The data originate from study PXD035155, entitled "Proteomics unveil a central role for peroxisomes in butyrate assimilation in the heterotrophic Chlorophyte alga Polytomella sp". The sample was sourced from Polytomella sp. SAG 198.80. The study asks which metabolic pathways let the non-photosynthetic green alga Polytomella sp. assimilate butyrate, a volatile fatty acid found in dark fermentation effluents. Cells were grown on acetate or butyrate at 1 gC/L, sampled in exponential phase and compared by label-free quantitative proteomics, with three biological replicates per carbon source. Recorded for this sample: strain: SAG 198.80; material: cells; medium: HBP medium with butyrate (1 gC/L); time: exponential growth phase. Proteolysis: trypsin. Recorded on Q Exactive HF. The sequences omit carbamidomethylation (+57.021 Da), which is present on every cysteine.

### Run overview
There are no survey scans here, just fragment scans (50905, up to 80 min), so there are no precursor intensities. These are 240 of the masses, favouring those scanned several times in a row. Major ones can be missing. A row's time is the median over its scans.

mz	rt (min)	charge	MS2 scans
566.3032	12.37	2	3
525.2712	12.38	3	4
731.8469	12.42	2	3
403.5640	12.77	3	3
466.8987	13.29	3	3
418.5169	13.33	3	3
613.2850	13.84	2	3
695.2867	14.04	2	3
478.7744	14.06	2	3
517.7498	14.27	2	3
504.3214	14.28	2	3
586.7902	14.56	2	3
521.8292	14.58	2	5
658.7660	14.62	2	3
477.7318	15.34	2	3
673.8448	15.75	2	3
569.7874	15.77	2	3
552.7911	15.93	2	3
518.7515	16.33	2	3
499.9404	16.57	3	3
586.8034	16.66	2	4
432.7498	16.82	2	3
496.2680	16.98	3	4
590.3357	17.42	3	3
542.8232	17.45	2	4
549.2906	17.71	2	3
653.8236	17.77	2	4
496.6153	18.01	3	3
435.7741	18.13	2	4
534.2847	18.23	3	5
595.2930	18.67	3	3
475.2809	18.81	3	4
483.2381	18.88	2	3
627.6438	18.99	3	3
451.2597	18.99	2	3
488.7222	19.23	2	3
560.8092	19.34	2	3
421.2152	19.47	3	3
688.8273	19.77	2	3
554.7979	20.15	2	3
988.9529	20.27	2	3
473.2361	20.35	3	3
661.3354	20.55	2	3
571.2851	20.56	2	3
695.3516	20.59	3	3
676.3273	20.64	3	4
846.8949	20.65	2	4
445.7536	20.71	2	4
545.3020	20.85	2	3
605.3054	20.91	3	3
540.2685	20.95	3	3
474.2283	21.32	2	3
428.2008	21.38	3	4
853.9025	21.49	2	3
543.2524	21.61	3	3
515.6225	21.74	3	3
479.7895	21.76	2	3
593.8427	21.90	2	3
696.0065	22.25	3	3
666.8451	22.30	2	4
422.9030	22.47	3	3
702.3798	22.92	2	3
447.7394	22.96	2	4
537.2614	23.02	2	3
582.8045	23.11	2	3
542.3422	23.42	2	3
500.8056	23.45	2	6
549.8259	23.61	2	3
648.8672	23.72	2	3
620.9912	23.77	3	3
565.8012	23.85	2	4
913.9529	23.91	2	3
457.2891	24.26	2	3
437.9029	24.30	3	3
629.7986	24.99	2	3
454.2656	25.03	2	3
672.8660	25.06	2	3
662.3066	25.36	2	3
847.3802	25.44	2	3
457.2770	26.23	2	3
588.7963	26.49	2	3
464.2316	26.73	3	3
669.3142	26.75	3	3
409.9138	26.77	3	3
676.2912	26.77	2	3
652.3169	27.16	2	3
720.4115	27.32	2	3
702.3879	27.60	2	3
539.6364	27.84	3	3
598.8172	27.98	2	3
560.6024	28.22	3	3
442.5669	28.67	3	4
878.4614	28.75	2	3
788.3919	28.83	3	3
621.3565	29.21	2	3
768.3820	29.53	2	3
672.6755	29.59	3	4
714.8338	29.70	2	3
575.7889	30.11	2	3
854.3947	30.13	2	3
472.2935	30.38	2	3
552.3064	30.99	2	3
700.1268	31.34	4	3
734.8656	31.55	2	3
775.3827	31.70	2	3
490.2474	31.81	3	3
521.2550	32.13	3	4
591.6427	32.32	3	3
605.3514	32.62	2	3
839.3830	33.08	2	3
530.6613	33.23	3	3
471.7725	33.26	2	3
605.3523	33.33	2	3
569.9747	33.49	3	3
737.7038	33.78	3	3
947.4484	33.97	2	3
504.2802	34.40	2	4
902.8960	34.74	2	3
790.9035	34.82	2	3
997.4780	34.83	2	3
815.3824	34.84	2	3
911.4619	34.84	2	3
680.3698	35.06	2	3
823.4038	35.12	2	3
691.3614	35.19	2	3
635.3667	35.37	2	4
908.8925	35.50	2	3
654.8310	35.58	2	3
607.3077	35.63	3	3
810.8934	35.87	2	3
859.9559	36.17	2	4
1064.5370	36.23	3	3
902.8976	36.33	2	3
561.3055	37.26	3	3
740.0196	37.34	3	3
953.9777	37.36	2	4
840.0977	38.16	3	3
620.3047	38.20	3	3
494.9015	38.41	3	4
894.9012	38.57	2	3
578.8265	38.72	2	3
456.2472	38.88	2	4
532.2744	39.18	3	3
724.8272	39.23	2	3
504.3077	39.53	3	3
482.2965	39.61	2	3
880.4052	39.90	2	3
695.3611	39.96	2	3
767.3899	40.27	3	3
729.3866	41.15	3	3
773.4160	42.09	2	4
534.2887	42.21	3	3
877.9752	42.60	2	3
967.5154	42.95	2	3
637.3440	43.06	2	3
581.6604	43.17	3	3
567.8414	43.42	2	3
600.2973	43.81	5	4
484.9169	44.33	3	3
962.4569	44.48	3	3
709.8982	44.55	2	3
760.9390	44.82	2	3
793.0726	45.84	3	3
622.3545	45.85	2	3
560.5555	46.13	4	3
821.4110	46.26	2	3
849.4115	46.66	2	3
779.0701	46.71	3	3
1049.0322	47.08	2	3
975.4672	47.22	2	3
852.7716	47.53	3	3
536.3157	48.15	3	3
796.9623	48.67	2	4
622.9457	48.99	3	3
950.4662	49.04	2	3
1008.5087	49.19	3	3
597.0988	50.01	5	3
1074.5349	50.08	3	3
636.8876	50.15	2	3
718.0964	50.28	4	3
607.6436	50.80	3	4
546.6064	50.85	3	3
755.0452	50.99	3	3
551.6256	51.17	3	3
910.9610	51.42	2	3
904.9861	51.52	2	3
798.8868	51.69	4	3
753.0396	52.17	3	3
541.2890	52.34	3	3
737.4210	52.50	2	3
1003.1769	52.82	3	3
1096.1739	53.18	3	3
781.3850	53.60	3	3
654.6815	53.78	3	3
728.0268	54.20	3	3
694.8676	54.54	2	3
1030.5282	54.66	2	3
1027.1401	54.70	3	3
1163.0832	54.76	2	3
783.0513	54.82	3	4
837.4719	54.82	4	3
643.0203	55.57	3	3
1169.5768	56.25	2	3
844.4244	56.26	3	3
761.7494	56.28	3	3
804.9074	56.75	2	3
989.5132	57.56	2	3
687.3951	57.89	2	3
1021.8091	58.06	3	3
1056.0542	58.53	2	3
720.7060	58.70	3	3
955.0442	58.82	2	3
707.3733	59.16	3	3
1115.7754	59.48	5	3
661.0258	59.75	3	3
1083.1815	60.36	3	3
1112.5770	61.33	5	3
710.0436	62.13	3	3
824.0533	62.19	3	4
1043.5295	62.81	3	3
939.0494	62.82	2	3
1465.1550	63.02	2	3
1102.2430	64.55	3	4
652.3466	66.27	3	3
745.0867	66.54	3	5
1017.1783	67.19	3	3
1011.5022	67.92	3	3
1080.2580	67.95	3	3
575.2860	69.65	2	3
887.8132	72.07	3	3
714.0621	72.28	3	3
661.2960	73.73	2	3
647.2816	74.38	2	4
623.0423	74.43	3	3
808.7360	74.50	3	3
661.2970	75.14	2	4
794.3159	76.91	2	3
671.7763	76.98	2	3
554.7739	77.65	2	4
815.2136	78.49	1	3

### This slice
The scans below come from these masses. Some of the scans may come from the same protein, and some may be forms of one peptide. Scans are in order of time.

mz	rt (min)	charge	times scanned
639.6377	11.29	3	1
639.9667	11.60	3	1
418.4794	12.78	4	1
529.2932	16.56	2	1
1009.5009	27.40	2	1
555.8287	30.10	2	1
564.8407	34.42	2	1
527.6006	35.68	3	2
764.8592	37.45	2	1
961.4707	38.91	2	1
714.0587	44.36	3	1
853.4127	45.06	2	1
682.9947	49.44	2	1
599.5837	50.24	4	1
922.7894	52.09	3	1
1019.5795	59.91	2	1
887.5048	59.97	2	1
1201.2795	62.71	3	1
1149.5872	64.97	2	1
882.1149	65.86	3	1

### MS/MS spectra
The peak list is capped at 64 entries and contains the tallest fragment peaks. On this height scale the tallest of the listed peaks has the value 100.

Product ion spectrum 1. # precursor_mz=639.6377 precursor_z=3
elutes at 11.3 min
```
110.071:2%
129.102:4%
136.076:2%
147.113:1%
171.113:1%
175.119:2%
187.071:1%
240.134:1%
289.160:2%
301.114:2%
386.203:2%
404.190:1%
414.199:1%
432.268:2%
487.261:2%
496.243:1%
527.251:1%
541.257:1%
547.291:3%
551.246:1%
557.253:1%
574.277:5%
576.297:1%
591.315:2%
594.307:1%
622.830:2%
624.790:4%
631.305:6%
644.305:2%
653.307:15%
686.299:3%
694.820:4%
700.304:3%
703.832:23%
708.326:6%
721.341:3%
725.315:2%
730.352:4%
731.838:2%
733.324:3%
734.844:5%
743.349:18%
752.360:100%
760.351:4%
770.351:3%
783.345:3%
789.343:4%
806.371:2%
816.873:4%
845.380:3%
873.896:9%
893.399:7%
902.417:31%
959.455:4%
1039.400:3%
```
Identified fragments: {"175.119": "y1 +R", "432.268": "y3 +RT", "547.291": "y4 +D", "806.371": "y7 +GSD", "574.277": "y11++", "624.790": "y12++ +T", "653.307": "y13++ +G", "703.832": "y14++ +T", "752.360": "y15++ +P", "816.873": "y16++ +E", "845.380": "y17++ +G", "873.896": "y18++ +G", "902.417": "y19++ +G", "171.113": "b2 +LG", "414.199": "b5 +GGE", "644.305": "y5-H2O", "789.343": "y7-NH3", "959.455": "y9-NH3", "694.820": "y14-H2O++", "743.349": "y15-H2O++", "893.399": "y19-H2O++", "386.203": "a5", "187.071": "int. GE", "301.114": "int. GGGE"}
ID: LGGGEPTGTGNGLGSDDRTR - high
Protein: HotDog ACOT-type domain-containing protein (PPAR00522_LOCUS14654, A0A7S0V8N1, Polytomella parva)

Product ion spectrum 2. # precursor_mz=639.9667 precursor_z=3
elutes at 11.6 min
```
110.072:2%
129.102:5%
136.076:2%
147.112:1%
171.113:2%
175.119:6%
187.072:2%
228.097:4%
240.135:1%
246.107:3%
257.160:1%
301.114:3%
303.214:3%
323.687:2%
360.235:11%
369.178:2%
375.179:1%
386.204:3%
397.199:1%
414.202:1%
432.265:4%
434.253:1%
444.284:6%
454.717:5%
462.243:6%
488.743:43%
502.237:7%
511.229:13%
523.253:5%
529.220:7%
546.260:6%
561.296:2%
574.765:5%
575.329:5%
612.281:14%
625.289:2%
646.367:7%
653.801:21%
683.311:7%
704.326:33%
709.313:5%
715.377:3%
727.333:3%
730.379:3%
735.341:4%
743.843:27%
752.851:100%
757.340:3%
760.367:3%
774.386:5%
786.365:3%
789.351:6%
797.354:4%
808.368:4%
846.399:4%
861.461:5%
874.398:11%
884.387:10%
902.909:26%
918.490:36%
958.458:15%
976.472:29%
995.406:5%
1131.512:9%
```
Against scan 1, the neutral mass is about 0.99 Da heavier. Shared peaks include that scan's b2, b5, y1 and y3. Shifted by that mass, divided by the ion's charge: scan 1's y11++ to 574.765, y12++ to 625.289, y13++ to 653.801, y14++ to 704.326, y15++ to 752.851.
Identified fragments: {"175.119": "y1 +R", "432.265": "y3 +RT", "375.179": "y6++ +SDD", "976.472": "y9 +GLG", "488.743": "y9++", "546.260": "y10++ +N(deam)", "574.765": "y11++ +G", "625.289": "y12++ +T", "653.801": "y13++ +G", "704.326": "y14++ +T", "752.851": "y15++ +P", "874.398": "y18++ +GGE", "902.909": "y19++ +G", "171.113": "b2 +LG", "414.202": "b5 +GGE", "789.351": "y7-NH3", "958.458": "y9-H2O", "1131.512": "y11-NH3", "743.843": "y15-H2O++", "808.368": "y16-H2O++", "386.204": "a5", "187.072": "int. GE", "301.114": "int. GGGE"}
ID: LGGGEPTGTGN(deam)GLGSDDRTR - high
Protein: HotDog ACOT-type domain-containing protein (PPAR00522_LOCUS14654, A0A7S0V8N1, Polytomella parva)

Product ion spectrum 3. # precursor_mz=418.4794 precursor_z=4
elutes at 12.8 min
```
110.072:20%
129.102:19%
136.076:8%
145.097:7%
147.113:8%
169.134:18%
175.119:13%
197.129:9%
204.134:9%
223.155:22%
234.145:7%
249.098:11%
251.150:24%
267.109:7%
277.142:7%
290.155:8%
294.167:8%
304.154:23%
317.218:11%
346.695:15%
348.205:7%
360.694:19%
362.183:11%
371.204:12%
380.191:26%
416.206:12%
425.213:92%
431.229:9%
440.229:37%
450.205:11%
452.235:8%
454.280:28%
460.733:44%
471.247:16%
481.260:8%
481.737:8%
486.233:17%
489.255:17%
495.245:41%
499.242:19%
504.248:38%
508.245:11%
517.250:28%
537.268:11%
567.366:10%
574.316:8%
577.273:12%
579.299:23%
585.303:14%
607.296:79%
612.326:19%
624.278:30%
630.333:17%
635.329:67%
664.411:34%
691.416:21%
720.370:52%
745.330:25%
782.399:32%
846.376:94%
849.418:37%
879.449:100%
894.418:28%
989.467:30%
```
Identified fragments: {"147.113": "y1 +K", "204.134": "y2 +G", "317.218": "y3 +I", "454.280": "y4 +H", "567.366": "y5 +I", "664.411": "y6 +P", "251.150": "y7+++ +S", "294.167": "b2 +HR", "607.296": "b5 +PSE", "304.154": "b5++", "720.370": "b6 +I", "360.694": "b6++", "849.418": "b7 +E", "425.213": "b7++", "460.733": "b8++ +A", "504.248": "b9++ +S", "452.235": "b12+++ +PIH", "129.102": "y1-H2O", "277.142": "b2-NH3", "416.206": "b7-H2O++", "989.467": "b9-H2O", "495.245": "b9-H2O++", "579.299": "a5", "348.205": "int. PIH", "110.072": "immonium H"}
ID: HRPSEIEASPIHIGK - high
Protein: HotDog ACOT-type domain-containing protein (PPAR00522_LOCUS14654, A0A7S0V8N1, Polytomella parva)

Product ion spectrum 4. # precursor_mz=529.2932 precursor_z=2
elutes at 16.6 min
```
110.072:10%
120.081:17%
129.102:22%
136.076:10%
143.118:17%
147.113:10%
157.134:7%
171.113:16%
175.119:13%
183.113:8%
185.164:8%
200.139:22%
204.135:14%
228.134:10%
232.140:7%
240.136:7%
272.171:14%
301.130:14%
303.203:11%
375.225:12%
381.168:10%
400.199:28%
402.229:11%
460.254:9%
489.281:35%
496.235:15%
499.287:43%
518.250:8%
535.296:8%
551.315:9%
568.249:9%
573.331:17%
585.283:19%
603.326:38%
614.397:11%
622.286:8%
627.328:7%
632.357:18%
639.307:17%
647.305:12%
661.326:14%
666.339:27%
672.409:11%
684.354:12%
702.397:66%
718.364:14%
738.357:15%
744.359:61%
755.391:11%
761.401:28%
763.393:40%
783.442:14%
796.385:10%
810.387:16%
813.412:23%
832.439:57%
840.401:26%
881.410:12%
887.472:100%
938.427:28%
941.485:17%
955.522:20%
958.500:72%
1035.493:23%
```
Identified fragments: {"147.113": "y1 +K", "204.135": "y2 +G", "303.203": "y3 +V", "489.281": "y4 +W", "603.326": "y5 +N", "702.397": "y6 +V", "887.472": "y8 +GQ", "958.500": "y9 +A", "171.113": "b2 +VA", "228.134": "b3 +G", "755.391": "b7", "129.102": "y1-H2O", "941.485": "y9-NH3", "738.357": "b7-NH3", "143.118": "a2", "200.139": "a3", "400.199": "int. VNW"}
ID: VAGQVNWVGK - high
Protein: HotDog ACOT-type domain-containing protein (PPAR00522_LOCUS14654, A0A7S0V8N1, Polytomella parva)
Apparently also in the isolation window: NLAETGVLDK/2 at m/z 530.29, with y3 375.225, y6 632.357, y7 761.401, y8 832.439

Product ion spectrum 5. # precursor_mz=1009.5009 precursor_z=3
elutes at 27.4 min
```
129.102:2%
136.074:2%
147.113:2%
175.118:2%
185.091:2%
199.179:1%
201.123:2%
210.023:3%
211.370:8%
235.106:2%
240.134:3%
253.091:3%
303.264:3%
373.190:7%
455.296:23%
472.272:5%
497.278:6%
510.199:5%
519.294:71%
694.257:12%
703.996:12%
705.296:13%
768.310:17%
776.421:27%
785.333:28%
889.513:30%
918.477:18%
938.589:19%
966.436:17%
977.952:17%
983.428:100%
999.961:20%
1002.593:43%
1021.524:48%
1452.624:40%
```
Identified fragments: {"147.113": "y1 +K", "519.294": "y4 +PM(ox)K", "776.421": "y7 +SAV", "889.513": "y8 +L", "1002.593": "y9 +I", "1021.524": "y19++", "185.091": "b2 +SP", "785.333": "b8", "983.428": "b10 +PT", "129.102": "y1-H2O", "455.296": "y4-CH4SO", "938.589": "y9-CH4SO", "768.310": "b8-NH3", "201.123": "int. TV", "240.134": "int. PAA", "373.190": "int. PM(ox)K"}
ID: SPTPSSNNPTPAANNNEETVILSAVPM(ox)KK with an M+2 precursor - medium
Protein: HotDog ACOT-type domain-containing protein (PPAR00522_LOCUS14654, A0A7S0V8N1, Polytomella parva), if the peptide is right

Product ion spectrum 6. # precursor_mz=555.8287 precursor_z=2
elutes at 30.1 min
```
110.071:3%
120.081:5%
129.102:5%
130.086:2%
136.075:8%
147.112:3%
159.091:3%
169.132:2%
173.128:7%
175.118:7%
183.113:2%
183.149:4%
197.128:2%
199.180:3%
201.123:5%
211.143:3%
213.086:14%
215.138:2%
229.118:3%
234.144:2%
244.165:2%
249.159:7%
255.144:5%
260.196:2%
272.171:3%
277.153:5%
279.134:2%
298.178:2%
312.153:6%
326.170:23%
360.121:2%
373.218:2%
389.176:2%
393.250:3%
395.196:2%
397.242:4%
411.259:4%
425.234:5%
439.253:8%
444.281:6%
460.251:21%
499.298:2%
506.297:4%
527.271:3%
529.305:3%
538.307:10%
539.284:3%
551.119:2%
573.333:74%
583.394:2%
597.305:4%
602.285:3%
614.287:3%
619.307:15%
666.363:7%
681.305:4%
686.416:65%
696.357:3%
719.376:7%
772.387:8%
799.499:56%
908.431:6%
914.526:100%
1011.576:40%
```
Identified fragments: {"175.118": "y1 +R", "272.171": "y2 +P", "373.218": "y3 +T", "460.251": "y4 +S", "573.333": "y5 +I", "686.416": "y6 +I", "799.499": "y7 +L", "914.526": "y8 +D", "1011.576": "y9 +P", "506.297": "y9++", "197.128": "b2 +VP", "312.153": "b3 +D", "425.234": "b4 +L", "255.144": "y2-NH3", "169.132": "a2", "397.242": "a4", "173.128": "int. IS-CO", "183.113": "int. IS-H2O", "201.123": "int. IS", "213.086": "int. PD", "229.118": "int. DL", "326.170": "int. PDL", "439.253": "int. PDLI"}
ID: VPDLIISTPR - high
Protein: HotDog ACOT-type domain-containing protein (PPAR00522_LOCUS14654, A0A7S0V8N1, Polytomella parva)

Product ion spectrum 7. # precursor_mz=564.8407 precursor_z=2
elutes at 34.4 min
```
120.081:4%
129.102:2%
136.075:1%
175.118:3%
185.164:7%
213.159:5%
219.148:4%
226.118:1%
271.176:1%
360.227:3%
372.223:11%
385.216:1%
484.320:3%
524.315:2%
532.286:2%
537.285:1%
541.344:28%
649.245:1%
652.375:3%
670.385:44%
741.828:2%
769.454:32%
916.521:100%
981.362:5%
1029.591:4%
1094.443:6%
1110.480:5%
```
Identified fragments: {"175.118": "y1 +R", "484.320": "y4 +PVI", "541.344": "y5 +G", "271.176": "y5++", "670.385": "y6 +E", "769.454": "y7 +V", "916.521": "y8 +F", "213.159": "b2 +VI", "360.227": "b3 +F", "524.315": "y5-NH3", "652.375": "y6-H2O", "185.164": "a2", "120.081": "immonium F"}
ID: VIFVEGPVIR - high
Protein: HotDog ACOT-type domain-containing protein (PPAR00522_LOCUS14654, A0A7S0V8N1, Polytomella parva)

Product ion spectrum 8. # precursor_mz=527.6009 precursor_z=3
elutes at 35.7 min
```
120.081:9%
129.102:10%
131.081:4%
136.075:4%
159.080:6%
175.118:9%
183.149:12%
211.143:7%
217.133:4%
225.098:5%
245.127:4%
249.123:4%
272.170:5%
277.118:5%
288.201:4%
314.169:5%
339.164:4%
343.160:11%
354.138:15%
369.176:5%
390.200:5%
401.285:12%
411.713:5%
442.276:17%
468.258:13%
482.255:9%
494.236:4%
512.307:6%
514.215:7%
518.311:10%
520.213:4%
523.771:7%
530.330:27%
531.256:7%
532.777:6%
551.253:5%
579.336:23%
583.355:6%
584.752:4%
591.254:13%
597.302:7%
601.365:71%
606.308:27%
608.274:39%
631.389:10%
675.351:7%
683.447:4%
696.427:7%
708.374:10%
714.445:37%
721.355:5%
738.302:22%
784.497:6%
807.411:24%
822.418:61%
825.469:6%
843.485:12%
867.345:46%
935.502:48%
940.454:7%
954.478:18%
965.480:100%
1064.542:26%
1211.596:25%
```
Identified fragments: {"175.118": "y1 +R", "288.201": "y2 +I", "401.285": "y3 +L", "530.330": "y4 +E", "601.365": "y5 +A", "714.445": "y6 +L", "843.485": "y7 +E", "225.098": "b2 +SH", "354.138": "b3 +E", "738.302": "b7", "867.345": "b8 +E", "583.355": "y5-H2O", "696.427": "y6-H2O", "825.469": "y7-H2O", "520.213": "b5-H2O", "591.254": "b6-H2O", "314.169": "int. ELA", "514.215": "int. PSAEE"}
ID: SHEPSAEELAELIR - high
Protein: HotDog ACOT-type domain-containing protein (PPAR00522_LOCUS14654, A0A7S0V8N1, Polytomella parva)

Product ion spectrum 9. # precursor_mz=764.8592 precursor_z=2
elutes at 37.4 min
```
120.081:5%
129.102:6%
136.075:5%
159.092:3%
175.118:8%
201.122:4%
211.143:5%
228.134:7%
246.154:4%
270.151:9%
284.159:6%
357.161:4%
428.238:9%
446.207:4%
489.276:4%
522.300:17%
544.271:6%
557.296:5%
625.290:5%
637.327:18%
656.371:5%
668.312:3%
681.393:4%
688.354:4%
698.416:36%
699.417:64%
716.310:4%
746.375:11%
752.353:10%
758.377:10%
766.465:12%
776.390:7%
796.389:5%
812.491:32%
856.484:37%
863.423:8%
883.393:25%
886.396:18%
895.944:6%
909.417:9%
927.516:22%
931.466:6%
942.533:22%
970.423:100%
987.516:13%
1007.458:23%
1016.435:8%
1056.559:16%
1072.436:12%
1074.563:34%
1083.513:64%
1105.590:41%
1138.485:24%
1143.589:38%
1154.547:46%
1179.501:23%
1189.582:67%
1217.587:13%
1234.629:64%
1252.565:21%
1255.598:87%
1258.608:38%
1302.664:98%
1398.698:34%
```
Identified fragments: {"175.118": "y1 +R", "522.300": "y4 +VTF", "637.327": "y5 +D", "752.353": "y6 +D", "883.393": "y7 +M", "970.423": "y8 +S", "1083.513": "y9 +L", "1154.547": "y10 +A", "1255.598": "y11 +T", "446.207": "b4", "357.161": "b3-H2O", "120.081": "immonium F"}
ID: LCTALSMDDVTFR - high
Protein: HotDog ACOT-type domain-containing protein (PPAR00522_LOCUS14654, A0A7S0V8N1, Polytomella parva)

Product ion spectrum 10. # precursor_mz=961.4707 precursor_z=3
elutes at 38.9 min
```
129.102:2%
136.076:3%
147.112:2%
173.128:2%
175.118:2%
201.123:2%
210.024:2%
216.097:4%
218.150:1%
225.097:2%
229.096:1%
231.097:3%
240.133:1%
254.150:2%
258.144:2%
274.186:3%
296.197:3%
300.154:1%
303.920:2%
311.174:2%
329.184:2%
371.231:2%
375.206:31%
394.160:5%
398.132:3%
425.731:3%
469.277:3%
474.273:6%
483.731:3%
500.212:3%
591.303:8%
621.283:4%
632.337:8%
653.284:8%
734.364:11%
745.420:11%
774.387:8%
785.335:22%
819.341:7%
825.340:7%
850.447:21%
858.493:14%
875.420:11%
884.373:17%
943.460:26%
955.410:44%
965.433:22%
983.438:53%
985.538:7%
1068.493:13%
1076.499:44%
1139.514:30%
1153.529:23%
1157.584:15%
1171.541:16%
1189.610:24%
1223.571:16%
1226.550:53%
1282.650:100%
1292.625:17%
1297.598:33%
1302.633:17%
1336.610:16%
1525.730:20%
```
Identified fragments: {"147.112": "y1 +K", "375.206": "y3 +PM", "474.273": "y4 +V", "632.337": "y6 +SA", "745.420": "y7 +L", "785.335": "b8", "983.438": "b10 +PT", "1336.610": "b14", "129.102": "y1-H2O", "653.284": "b7-H2O", "965.433": "b10-H2O", "258.144": "a3", "240.133": "int. PAA"}
ID: SPTPSSNNPTPAANNNEETVILSAVPMK with an M+2 precursor - medium / SPTPSSNNPTPAANNN(deam)EETVILSAVPMK with an M+1 precursor - very low / SPTPSSNNPTPAANN(deam)NEETVILSAVPMK with an M+1 precursor - very low
A deamidated peptide is hard to tell from a heavier isotope of the unmodified one.
Protein: HotDog ACOT-type domain-containing protein (PPAR00522_LOCUS14654, A0A7S0V8N1, Polytomella parva)

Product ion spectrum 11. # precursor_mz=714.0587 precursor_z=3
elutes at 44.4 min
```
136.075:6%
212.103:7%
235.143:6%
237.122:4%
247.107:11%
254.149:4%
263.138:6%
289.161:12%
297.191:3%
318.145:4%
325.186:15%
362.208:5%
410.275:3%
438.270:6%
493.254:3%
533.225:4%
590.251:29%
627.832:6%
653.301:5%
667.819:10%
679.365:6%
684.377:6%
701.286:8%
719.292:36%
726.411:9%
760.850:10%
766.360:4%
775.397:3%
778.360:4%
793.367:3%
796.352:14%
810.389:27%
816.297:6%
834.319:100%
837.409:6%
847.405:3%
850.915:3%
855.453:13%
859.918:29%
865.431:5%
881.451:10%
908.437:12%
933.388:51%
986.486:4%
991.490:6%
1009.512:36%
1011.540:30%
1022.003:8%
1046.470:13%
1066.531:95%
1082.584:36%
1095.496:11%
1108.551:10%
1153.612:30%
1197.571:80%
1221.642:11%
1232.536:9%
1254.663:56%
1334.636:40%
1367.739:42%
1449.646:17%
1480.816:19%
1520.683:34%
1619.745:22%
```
Identified fragments: {"726.411": "y6", "855.453": "y7 +E", "1011.540": "y9 +GV", "1082.584": "y10 +A", "1153.612": "y11 +A", "1254.663": "y12 +T", "627.832": "y12++", "1367.739": "y13 +L", "684.377": "y13++", "1480.816": "y14 +I", "247.107": "b2-H2O", "318.145": "b3-H2O", "237.122": "a2", "438.270": "int. PNII", "136.075": "immonium Y"}
ID: YTAPNIILTAAGVEHETLVK - fairly high
Protein: Mitochondrial-processing peptidase subunit alpha (PPAR00522_LOCUS2556, A0A7S0UQ24, Polytomella parva)
Apparently also in the isolation window: VAGPVVVADHMGGAAMYELVR/3 at m/z 714.70, with b4 325.186, y7 881.451, y9 1009.512, y10 1066.531, y11 1197.571, y13 1449.646, y14 1520.683

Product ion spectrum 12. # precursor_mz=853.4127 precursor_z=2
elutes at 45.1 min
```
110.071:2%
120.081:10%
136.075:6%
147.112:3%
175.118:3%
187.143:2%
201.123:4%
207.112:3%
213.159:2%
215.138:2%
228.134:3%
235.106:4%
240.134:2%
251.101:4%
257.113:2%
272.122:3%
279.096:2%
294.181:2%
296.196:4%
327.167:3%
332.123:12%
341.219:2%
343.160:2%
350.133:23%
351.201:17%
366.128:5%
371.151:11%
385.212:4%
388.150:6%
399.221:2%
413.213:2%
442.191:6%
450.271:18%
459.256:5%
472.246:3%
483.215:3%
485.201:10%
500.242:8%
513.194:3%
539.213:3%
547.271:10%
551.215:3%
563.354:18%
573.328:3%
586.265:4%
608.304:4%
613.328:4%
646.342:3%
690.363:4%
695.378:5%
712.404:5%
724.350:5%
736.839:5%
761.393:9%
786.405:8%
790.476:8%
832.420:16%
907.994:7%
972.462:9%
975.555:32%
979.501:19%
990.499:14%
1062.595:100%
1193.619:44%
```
Identified fragments: {"147.112": "y1 +K", "294.181": "y2 +F", "351.201": "y3 +G", "450.271": "y4 +V", "563.354": "y5 +L", "790.476": "y7 +NI", "975.555": "y9 +GQ", "1062.595": "y10 +S", "1193.619": "y11 +M", "235.106": "b2 +FS", "350.133": "b3 +D", "513.194": "b4 +Y", "332.123": "b3-H2O", "207.112": "a2", "485.201": "a4", "213.159": "int. LV", "228.134": "int. NI", "251.101": "int. DY-CO", "279.096": "int. DY", "341.219": "int. NIL", "366.128": "int. SDY", "413.213": "int. GQNI", "120.081": "immonium F", "136.075": "immonium Y"}
ID: FSDYMSGQNILVGFK - high
Protein: Uncharacterized protein (PPAR00522_LOCUS13885, A0A6U0WEY4, Polytomella parva)

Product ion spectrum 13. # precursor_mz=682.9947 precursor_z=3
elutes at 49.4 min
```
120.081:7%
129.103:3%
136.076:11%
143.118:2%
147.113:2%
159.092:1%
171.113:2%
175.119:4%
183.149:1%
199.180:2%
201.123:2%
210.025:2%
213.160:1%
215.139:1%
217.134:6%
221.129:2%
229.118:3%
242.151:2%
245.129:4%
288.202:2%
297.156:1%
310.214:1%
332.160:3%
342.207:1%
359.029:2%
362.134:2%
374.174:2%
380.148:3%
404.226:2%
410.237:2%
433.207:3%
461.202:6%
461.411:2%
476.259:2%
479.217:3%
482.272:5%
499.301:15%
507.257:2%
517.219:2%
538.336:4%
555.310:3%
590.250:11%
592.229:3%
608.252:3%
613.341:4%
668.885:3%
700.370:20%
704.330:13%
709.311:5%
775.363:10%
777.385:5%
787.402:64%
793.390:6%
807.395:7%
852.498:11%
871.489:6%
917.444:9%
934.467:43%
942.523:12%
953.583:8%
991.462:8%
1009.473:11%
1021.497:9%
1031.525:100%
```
Identified fragments: {"175.119": "y1 +R", "288.202": "y2 +L", "499.301": "y4 +PN", "613.341": "y5 +N", "700.370": "y6 +S", "787.402": "y7 +S", "934.467": "y8 +F", "1031.525": "y9 +P", "380.148": "b3 +ESY", "479.217": "b4 +V", "608.252": "b5 +E", "482.272": "y4-NH3", "917.444": "y8-NH3", "507.257": "y9-H2O++", "775.363": "y13-H2O++", "362.134": "b3-H2O", "461.202": "b4-H2O", "590.250": "b5-H2O", "201.123": "int. VE-CO", "217.134": "int. PF-CO", "229.118": "int. VE", "245.129": "int. PF", "332.160": "int. PFS", "374.174": "int. EMI", "120.081": "immonium F", "136.076": "immonium Y"}
ID: ESYVEMIYPFSSNPNLR with an M+1 precursor - high
Protein: HotDog ACOT-type domain-containing protein (PPAR00522_LOCUS14654, A0A7S0V8N1, Polytomella parva)

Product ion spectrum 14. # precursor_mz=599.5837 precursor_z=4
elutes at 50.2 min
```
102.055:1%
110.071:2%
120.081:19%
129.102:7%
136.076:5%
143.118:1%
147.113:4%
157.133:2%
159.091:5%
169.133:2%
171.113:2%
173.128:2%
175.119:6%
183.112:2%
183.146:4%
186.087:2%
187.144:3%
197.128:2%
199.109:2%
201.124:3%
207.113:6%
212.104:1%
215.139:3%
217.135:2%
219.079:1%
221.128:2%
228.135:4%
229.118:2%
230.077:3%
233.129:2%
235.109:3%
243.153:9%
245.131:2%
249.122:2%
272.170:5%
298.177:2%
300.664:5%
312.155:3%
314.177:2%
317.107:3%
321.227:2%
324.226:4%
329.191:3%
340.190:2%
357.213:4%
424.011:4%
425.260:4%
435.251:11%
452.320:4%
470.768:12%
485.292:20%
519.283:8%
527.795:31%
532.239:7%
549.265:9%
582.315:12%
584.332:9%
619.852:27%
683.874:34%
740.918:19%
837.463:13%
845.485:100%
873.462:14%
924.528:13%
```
Identified fragments: {"175.119": "y1 +R", "272.170": "y2 +P", "485.292": "y4 +GR", "243.153": "y4++", "300.664": "y5++ +N(deam)", "357.213": "y6++ +L", "435.251": "y8++ +GV", "470.768": "y9++ +A", "314.177": "y9+++", "527.795": "y10++ +N", "584.332": "y11++ +L", "619.852": "y12++ +A", "740.918": "y14++ +LE", "235.109": "b2 +FS", "519.283": "y10-NH3++", "837.463": "y16-NH3++", "207.113": "a2", "186.087": "int. NA", "201.124": "int. LN(deam)-CO", "228.135": "int. NI", "229.118": "int. LN(deam)", "230.077": "int. DN", "317.107": "int. SDN", "324.226": "int. PIL", "452.320": "int. IKPI", "102.055": "immonium E", "120.081": "immonium F"}
ID: FSDNIKPILEALNAGVLN(deam)GRPR - high
Protein: Uncharacterized protein (PPAR00522_LOCUS13885, A0A6U0WEY4, Polytomella parva)

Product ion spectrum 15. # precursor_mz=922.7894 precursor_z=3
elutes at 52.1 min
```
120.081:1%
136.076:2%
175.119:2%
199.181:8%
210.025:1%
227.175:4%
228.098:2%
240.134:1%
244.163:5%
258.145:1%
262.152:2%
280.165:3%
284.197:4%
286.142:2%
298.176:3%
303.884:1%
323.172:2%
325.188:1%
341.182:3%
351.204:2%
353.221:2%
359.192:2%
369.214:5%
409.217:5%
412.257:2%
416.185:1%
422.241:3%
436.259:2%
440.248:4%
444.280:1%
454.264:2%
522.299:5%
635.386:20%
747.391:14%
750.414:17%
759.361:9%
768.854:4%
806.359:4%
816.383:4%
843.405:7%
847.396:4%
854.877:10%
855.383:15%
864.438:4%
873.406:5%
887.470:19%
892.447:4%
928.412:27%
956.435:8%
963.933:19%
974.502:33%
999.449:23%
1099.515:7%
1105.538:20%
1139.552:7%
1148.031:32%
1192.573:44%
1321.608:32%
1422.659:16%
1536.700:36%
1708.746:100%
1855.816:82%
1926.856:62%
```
Identified fragments: {"175.119": "y1 +R", "262.152": "y2 +S", "409.217": "y3 +F", "522.299": "y4 +L", "635.386": "y5 +L", "750.414": "y6 +D", "887.470": "y7 +H", "974.502": "y8 +S", "1105.538": "y9 +M", "1192.573": "y10 +S", "1321.608": "y11 +E", "1422.659": "y12 +T", "1536.700": "y13 +N", "768.854": "y13++", "1708.746": "y15 +GD", "854.877": "y15++", "1855.816": "y16 +F", "928.412": "y16++", "1926.856": "y17 +A", "963.933": "y17++", "999.449": "y18++ +A", "1099.515": "y20++ +SL", "1148.031": "y21++ +P", "847.396": "y24+++ +GST", "227.175": "b2 +LL", "284.197": "b3 +G", "353.221": "b4-H2O", "454.264": "b5-H2O", "199.181": "a2", "240.134": "int. LGS-H2O", "258.145": "int. LGS", "280.165": "int. PSL-H2O", "298.176": "int. PSL", "359.192": "int. LGST", "440.248": "int. PSLAA", "120.081": "immonium F", "855.383": "y15++ isotope"}
ID: LLGSTPSLAAFGDNTESMSHDLLFSR - high
Protein: Mitochondrial-processing peptidase subunit alpha (PPAR00522_LOCUS2556, A0A7S0UQ24, Polytomella parva)

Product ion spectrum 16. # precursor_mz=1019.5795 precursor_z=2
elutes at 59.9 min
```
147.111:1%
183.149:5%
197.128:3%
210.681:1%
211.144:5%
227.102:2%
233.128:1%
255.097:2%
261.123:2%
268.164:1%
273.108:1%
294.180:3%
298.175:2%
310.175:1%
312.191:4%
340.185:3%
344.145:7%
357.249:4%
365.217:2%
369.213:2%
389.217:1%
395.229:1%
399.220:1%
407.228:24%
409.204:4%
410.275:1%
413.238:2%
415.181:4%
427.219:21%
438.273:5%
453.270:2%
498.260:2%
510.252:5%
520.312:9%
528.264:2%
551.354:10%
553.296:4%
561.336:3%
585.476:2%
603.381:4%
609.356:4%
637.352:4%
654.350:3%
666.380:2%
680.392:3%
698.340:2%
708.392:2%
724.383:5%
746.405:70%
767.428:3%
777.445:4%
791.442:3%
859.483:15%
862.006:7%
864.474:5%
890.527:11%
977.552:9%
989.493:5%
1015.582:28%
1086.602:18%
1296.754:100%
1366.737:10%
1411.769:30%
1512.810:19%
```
Identified fragments: {"147.111": "y1 +K", "310.175": "y2 +Y", "407.228": "y3 +P", "520.312": "y4 +L", "746.405": "y6 +PE", "859.483": "y7 +I", "1015.582": "y9 +GV", "1086.602": "y10 +A", "1296.754": "y12 +PL", "1411.769": "y13 +D", "1512.810": "y14 +T", "413.238": "b4", "389.217": "y3-H2O", "197.128": "b2-H2O", "298.175": "b3-H2O", "395.229": "b4-H2O", "609.356": "b6-H2O", "724.383": "b7-H2O", "183.149": "int. PL-CO", "211.144": "int. PL", "227.102": "int. PE", "233.128": "int. PY-CO", "261.123": "int. PY", "294.180": "int. TPL-H2O", "312.191": "int. TPL", "340.185": "int. IPE", "427.219": "int. PLTD", "438.273": "int. PLAGV", "453.270": "int. IPEL", "551.354": "int. PLAGVI", "637.352": "int. PLTDPL"}
ID: ITTPLTDPLAGVIPELPYK - high
Protein: Mitochondrial-processing peptidase subunit alpha (PPAR00522_LOCUS2556, A0A7S0UQ24, Polytomella parva)

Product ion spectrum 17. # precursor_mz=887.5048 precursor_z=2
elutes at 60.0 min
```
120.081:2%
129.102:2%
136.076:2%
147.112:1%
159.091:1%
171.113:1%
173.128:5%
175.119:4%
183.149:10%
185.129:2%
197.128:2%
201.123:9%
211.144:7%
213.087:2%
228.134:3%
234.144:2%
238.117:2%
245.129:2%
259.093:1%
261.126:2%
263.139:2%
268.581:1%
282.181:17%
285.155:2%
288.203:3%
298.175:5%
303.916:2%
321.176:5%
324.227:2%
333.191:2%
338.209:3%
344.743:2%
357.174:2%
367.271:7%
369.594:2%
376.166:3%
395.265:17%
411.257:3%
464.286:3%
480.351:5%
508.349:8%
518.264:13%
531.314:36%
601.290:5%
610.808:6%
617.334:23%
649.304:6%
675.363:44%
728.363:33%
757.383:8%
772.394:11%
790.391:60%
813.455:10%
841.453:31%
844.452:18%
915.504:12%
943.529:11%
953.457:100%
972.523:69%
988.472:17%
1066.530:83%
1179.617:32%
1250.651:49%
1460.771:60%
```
Identified fragments: {"147.112": "y1 +K", "234.144": "y2 +S", "321.176": "y3 +S", "531.314": "y5 +PL", "675.363": "y7 +GS", "790.391": "y8 +N(deam)", "953.457": "y9 +Y", "1066.530": "y10 +L", "1179.617": "y11 +L", "1250.651": "y12 +A", "1460.771": "y14 +PI", "201.123": "b2 +SL", "411.257": "b4 +LP", "129.102": "y1-H2O", "772.394": "y8-H2O", "173.128": "a2", "183.149": "int. LP-CO", "185.129": "int. IA", "211.144": "int. LP", "282.181": "int. PIA", "298.175": "int. SPL", "324.227": "int. LLP", "395.265": "int. LPIA", "508.349": "int. PIALL", "136.076": "immonium Y"}
ID: SLLPIALLYN(deam)GSPLSSK - high
Protein: Uncharacterized protein (PPAR00522_LOCUS13885, A0A6U0WEY4, Polytomella parva)

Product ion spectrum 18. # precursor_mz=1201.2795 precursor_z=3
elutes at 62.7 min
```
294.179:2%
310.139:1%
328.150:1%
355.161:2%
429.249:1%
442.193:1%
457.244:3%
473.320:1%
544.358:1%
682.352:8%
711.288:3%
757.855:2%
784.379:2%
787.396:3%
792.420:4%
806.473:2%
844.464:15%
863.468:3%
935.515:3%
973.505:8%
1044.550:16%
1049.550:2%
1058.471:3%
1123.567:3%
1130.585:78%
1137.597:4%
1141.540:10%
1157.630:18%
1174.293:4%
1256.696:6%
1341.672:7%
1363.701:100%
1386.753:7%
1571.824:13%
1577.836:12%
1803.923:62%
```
Identified fragments: {"473.320": "y4", "544.358": "y5 +A", "806.473": "y7 +YV", "935.515": "y8 +E", "1137.597": "y10 +AM", "1363.701": "y12 +PE", "682.352": "y12++", "1577.836": "y14 +TL", "1803.923": "y16 +PE", "1130.585": "y20++", "1058.471": "b10", "1341.672": "b13 +IVA", "1049.550": "y9-NH3", "294.179": "int. PPV", "310.139": "int. PET-H2O", "328.150": "int. PET", "355.161": "int. PQE", "442.193": "int. SPQE", "457.244": "int. PPVY"}
ID: ISPQESGPDFIVAPPVYPETLPEAMEYVAGLKR with an M+1 precursor - fairly high
Protein: HotDog ACOT-type domain-containing protein (PPAR00522_LOCUS14654, A0A7S0V8N1, Polytomella parva)

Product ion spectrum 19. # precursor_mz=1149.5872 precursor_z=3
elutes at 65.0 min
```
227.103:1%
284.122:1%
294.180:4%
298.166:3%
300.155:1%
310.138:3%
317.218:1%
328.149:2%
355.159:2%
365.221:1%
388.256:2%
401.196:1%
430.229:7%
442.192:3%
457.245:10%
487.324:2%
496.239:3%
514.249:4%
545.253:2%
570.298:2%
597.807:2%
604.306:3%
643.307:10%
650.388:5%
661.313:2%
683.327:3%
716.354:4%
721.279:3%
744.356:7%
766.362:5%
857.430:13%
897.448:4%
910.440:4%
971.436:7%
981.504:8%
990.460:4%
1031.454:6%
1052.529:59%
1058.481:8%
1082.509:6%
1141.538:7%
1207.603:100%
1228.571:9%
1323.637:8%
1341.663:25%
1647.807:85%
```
Identified fragments: {"317.218": "y3 +GLK", "388.256": "y4 +A", "487.324": "y5 +V", "650.388": "y6 +Y", "981.504": "y9 +AME", "1207.603": "y11 +PE", "604.306": "y11++", "1647.807": "y15", "1052.529": "y19++", "1058.481": "b10", "1341.663": "b13 +IVA", "897.448": "y16-NH3++", "227.103": "int. PE", "294.180": "int. PPV", "310.138": "int. PET-H2O", "328.149": "int. PET", "355.159": "int. PQE", "365.221": "int. VAPP", "442.192": "int. SPQE", "457.245": "int. PPVY"}
ID: ISPQESGPDFIVAPPVYPETLPEAMEYVAGLK with an M+2 precursor - fairly high
Protein: HotDog ACOT-type domain-containing protein (PPAR00522_LOCUS14654, A0A7S0V8N1, Polytomella parva)

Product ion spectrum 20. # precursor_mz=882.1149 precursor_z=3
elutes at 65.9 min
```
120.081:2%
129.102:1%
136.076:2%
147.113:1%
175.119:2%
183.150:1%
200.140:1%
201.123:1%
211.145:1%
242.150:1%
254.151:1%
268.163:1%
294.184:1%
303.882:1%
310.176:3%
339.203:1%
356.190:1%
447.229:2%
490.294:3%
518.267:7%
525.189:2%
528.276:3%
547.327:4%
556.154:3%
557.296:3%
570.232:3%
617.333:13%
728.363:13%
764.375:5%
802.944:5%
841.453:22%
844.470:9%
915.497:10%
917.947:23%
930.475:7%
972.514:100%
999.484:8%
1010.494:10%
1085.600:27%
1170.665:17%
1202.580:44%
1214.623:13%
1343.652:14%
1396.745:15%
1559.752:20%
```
Identified fragments: {"175.119": "y1 +R", "447.229": "y4 +NAS", "518.267": "y5 +A", "617.333": "y6 +V", "844.470": "y8 +NI", "915.497": "y9 +A", "972.514": "y10 +G", "1085.600": "y11 +I", "728.363": "b6", "841.453": "b7 +I", "1202.580": "b10 +MTE", "1559.752": "b13 +VEE", "528.276": "b9-H2O++", "242.150": "int. LQ", "356.190": "int. IGAN"}
ID: NRDTLQIMTEVEEIGANIVANASR - fairly high
Protein: Mitochondrial-processing peptidase subunit alpha (PPAR00522_LOCUS2556, A0A7S0UQ24, Polytomella parva)

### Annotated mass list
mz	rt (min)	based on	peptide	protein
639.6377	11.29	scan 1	LGGGEPTGTGNGLGSDDRTR	HotDog ACOT-type domain-containing protein (A0A7S0V8N1)
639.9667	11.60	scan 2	LGGGEPTGTGN(deam)GLGSDDRTR	HotDog ACOT-type domain-containing protein (A0A7S0V8N1)
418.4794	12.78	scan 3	HRPSEIEASPIHIGK	HotDog ACOT-type domain-containing protein (A0A7S0V8N1)
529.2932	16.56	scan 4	VAGQVNWVGK	HotDog ACOT-type domain-containing protein (A0A7S0V8N1)
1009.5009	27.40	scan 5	SPTPSSNNPTPAANNNEETVILSAVPM(ox)KK with an M+2 precursor (uncertain)	HotDog ACOT-type domain-containing protein (A0A7S0V8N1), if the peptide is right
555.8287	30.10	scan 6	VPDLIISTPR	HotDog ACOT-type domain-containing protein (A0A7S0V8N1)
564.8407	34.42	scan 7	VIFVEGPVIR	HotDog ACOT-type domain-containing protein (A0A7S0V8N1)
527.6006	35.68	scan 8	SHEPSAEELAELIR	HotDog ACOT-type domain-containing protein (A0A7S0V8N1)
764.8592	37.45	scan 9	LCTALSMDDVTFR	HotDog ACOT-type domain-containing protein (A0A7S0V8N1)
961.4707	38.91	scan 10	SPTPSSNNPTPAANNNEETVILSAVPMK with an M+2 precursor (uncertain)	HotDog ACOT-type domain-containing protein (A0A7S0V8N1)
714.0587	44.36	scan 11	YTAPNIILTAAGVEHETLVK	Mitochondrial-processing peptidase subunit alpha (A0A7S0UQ24)
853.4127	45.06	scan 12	FSDYMSGQNILVGFK	Uncharacterized protein (A0A6U0WEY4)
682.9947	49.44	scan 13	ESYVEMIYPFSSNPNLR with an M+1 precursor	HotDog ACOT-type domain-containing protein (A0A7S0V8N1)
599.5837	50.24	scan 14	FSDNIKPILEALNAGVLN(deam)GRPR	Uncharacterized protein (A0A6U0WEY4)
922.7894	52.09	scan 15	LLGSTPSLAAFGDNTESMSHDLLFSR	Mitochondrial-processing peptidase subunit alpha (A0A7S0UQ24)
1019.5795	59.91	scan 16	ITTPLTDPLAGVIPELPYK	Mitochondrial-processing peptidase subunit alpha (A0A7S0UQ24)
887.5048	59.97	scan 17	SLLPIALLYN(deam)GSPLSSK	Uncharacterized protein (A0A6U0WEY4)
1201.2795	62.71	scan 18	ISPQESGPDFIVAPPVYPETLPEAMEYVAGLKR with an M+1 precursor	HotDog ACOT-type domain-containing protein (A0A7S0V8N1)
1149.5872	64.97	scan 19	ISPQESGPDFIVAPPVYPETLPEAMEYVAGLK with an M+2 precursor	HotDog ACOT-type domain-containing protein (A0A7S0V8N1)
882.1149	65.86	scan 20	NRDTLQIMTEVEEIGANIVANASR	Mitochondrial-processing peptidase subunit alpha (A0A7S0UQ24)

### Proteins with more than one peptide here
- Scans 1, 2, 3, 4, 6, 7, 8, 9, 10, 13, 18 and 19: 11 peptides of HotDog ACOT-type domain-containing protein (PPAR00522_LOCUS14654, A0A7S0V8N1, Polytomella parva). These scans cover residues 76-92, 173-182, 223-232, 257-270, 299-318, 330-357, 402-414, 429-438, 470-502 and 571-585 of its 592 residues. Scan 5 may belong here too.
- Scans 11, 15, 16 and 20: 4 peptides of Mitochondrial-processing peptidase subunit alpha (PPAR00522_LOCUS2556, A0A7S0UQ24, Polytomella parva). These scans cover residues 41-59, 122-145, 241-260 and 465-490 of its 493 residues.
- Scans 12, 14 and 17: 3 peptides of Uncharacterized protein (PPAR00522_LOCUS13885, A0A6U0WEY4, Polytomella parva). These scans cover residues 80-94, 110-131 and 153-169 of its 235 residues.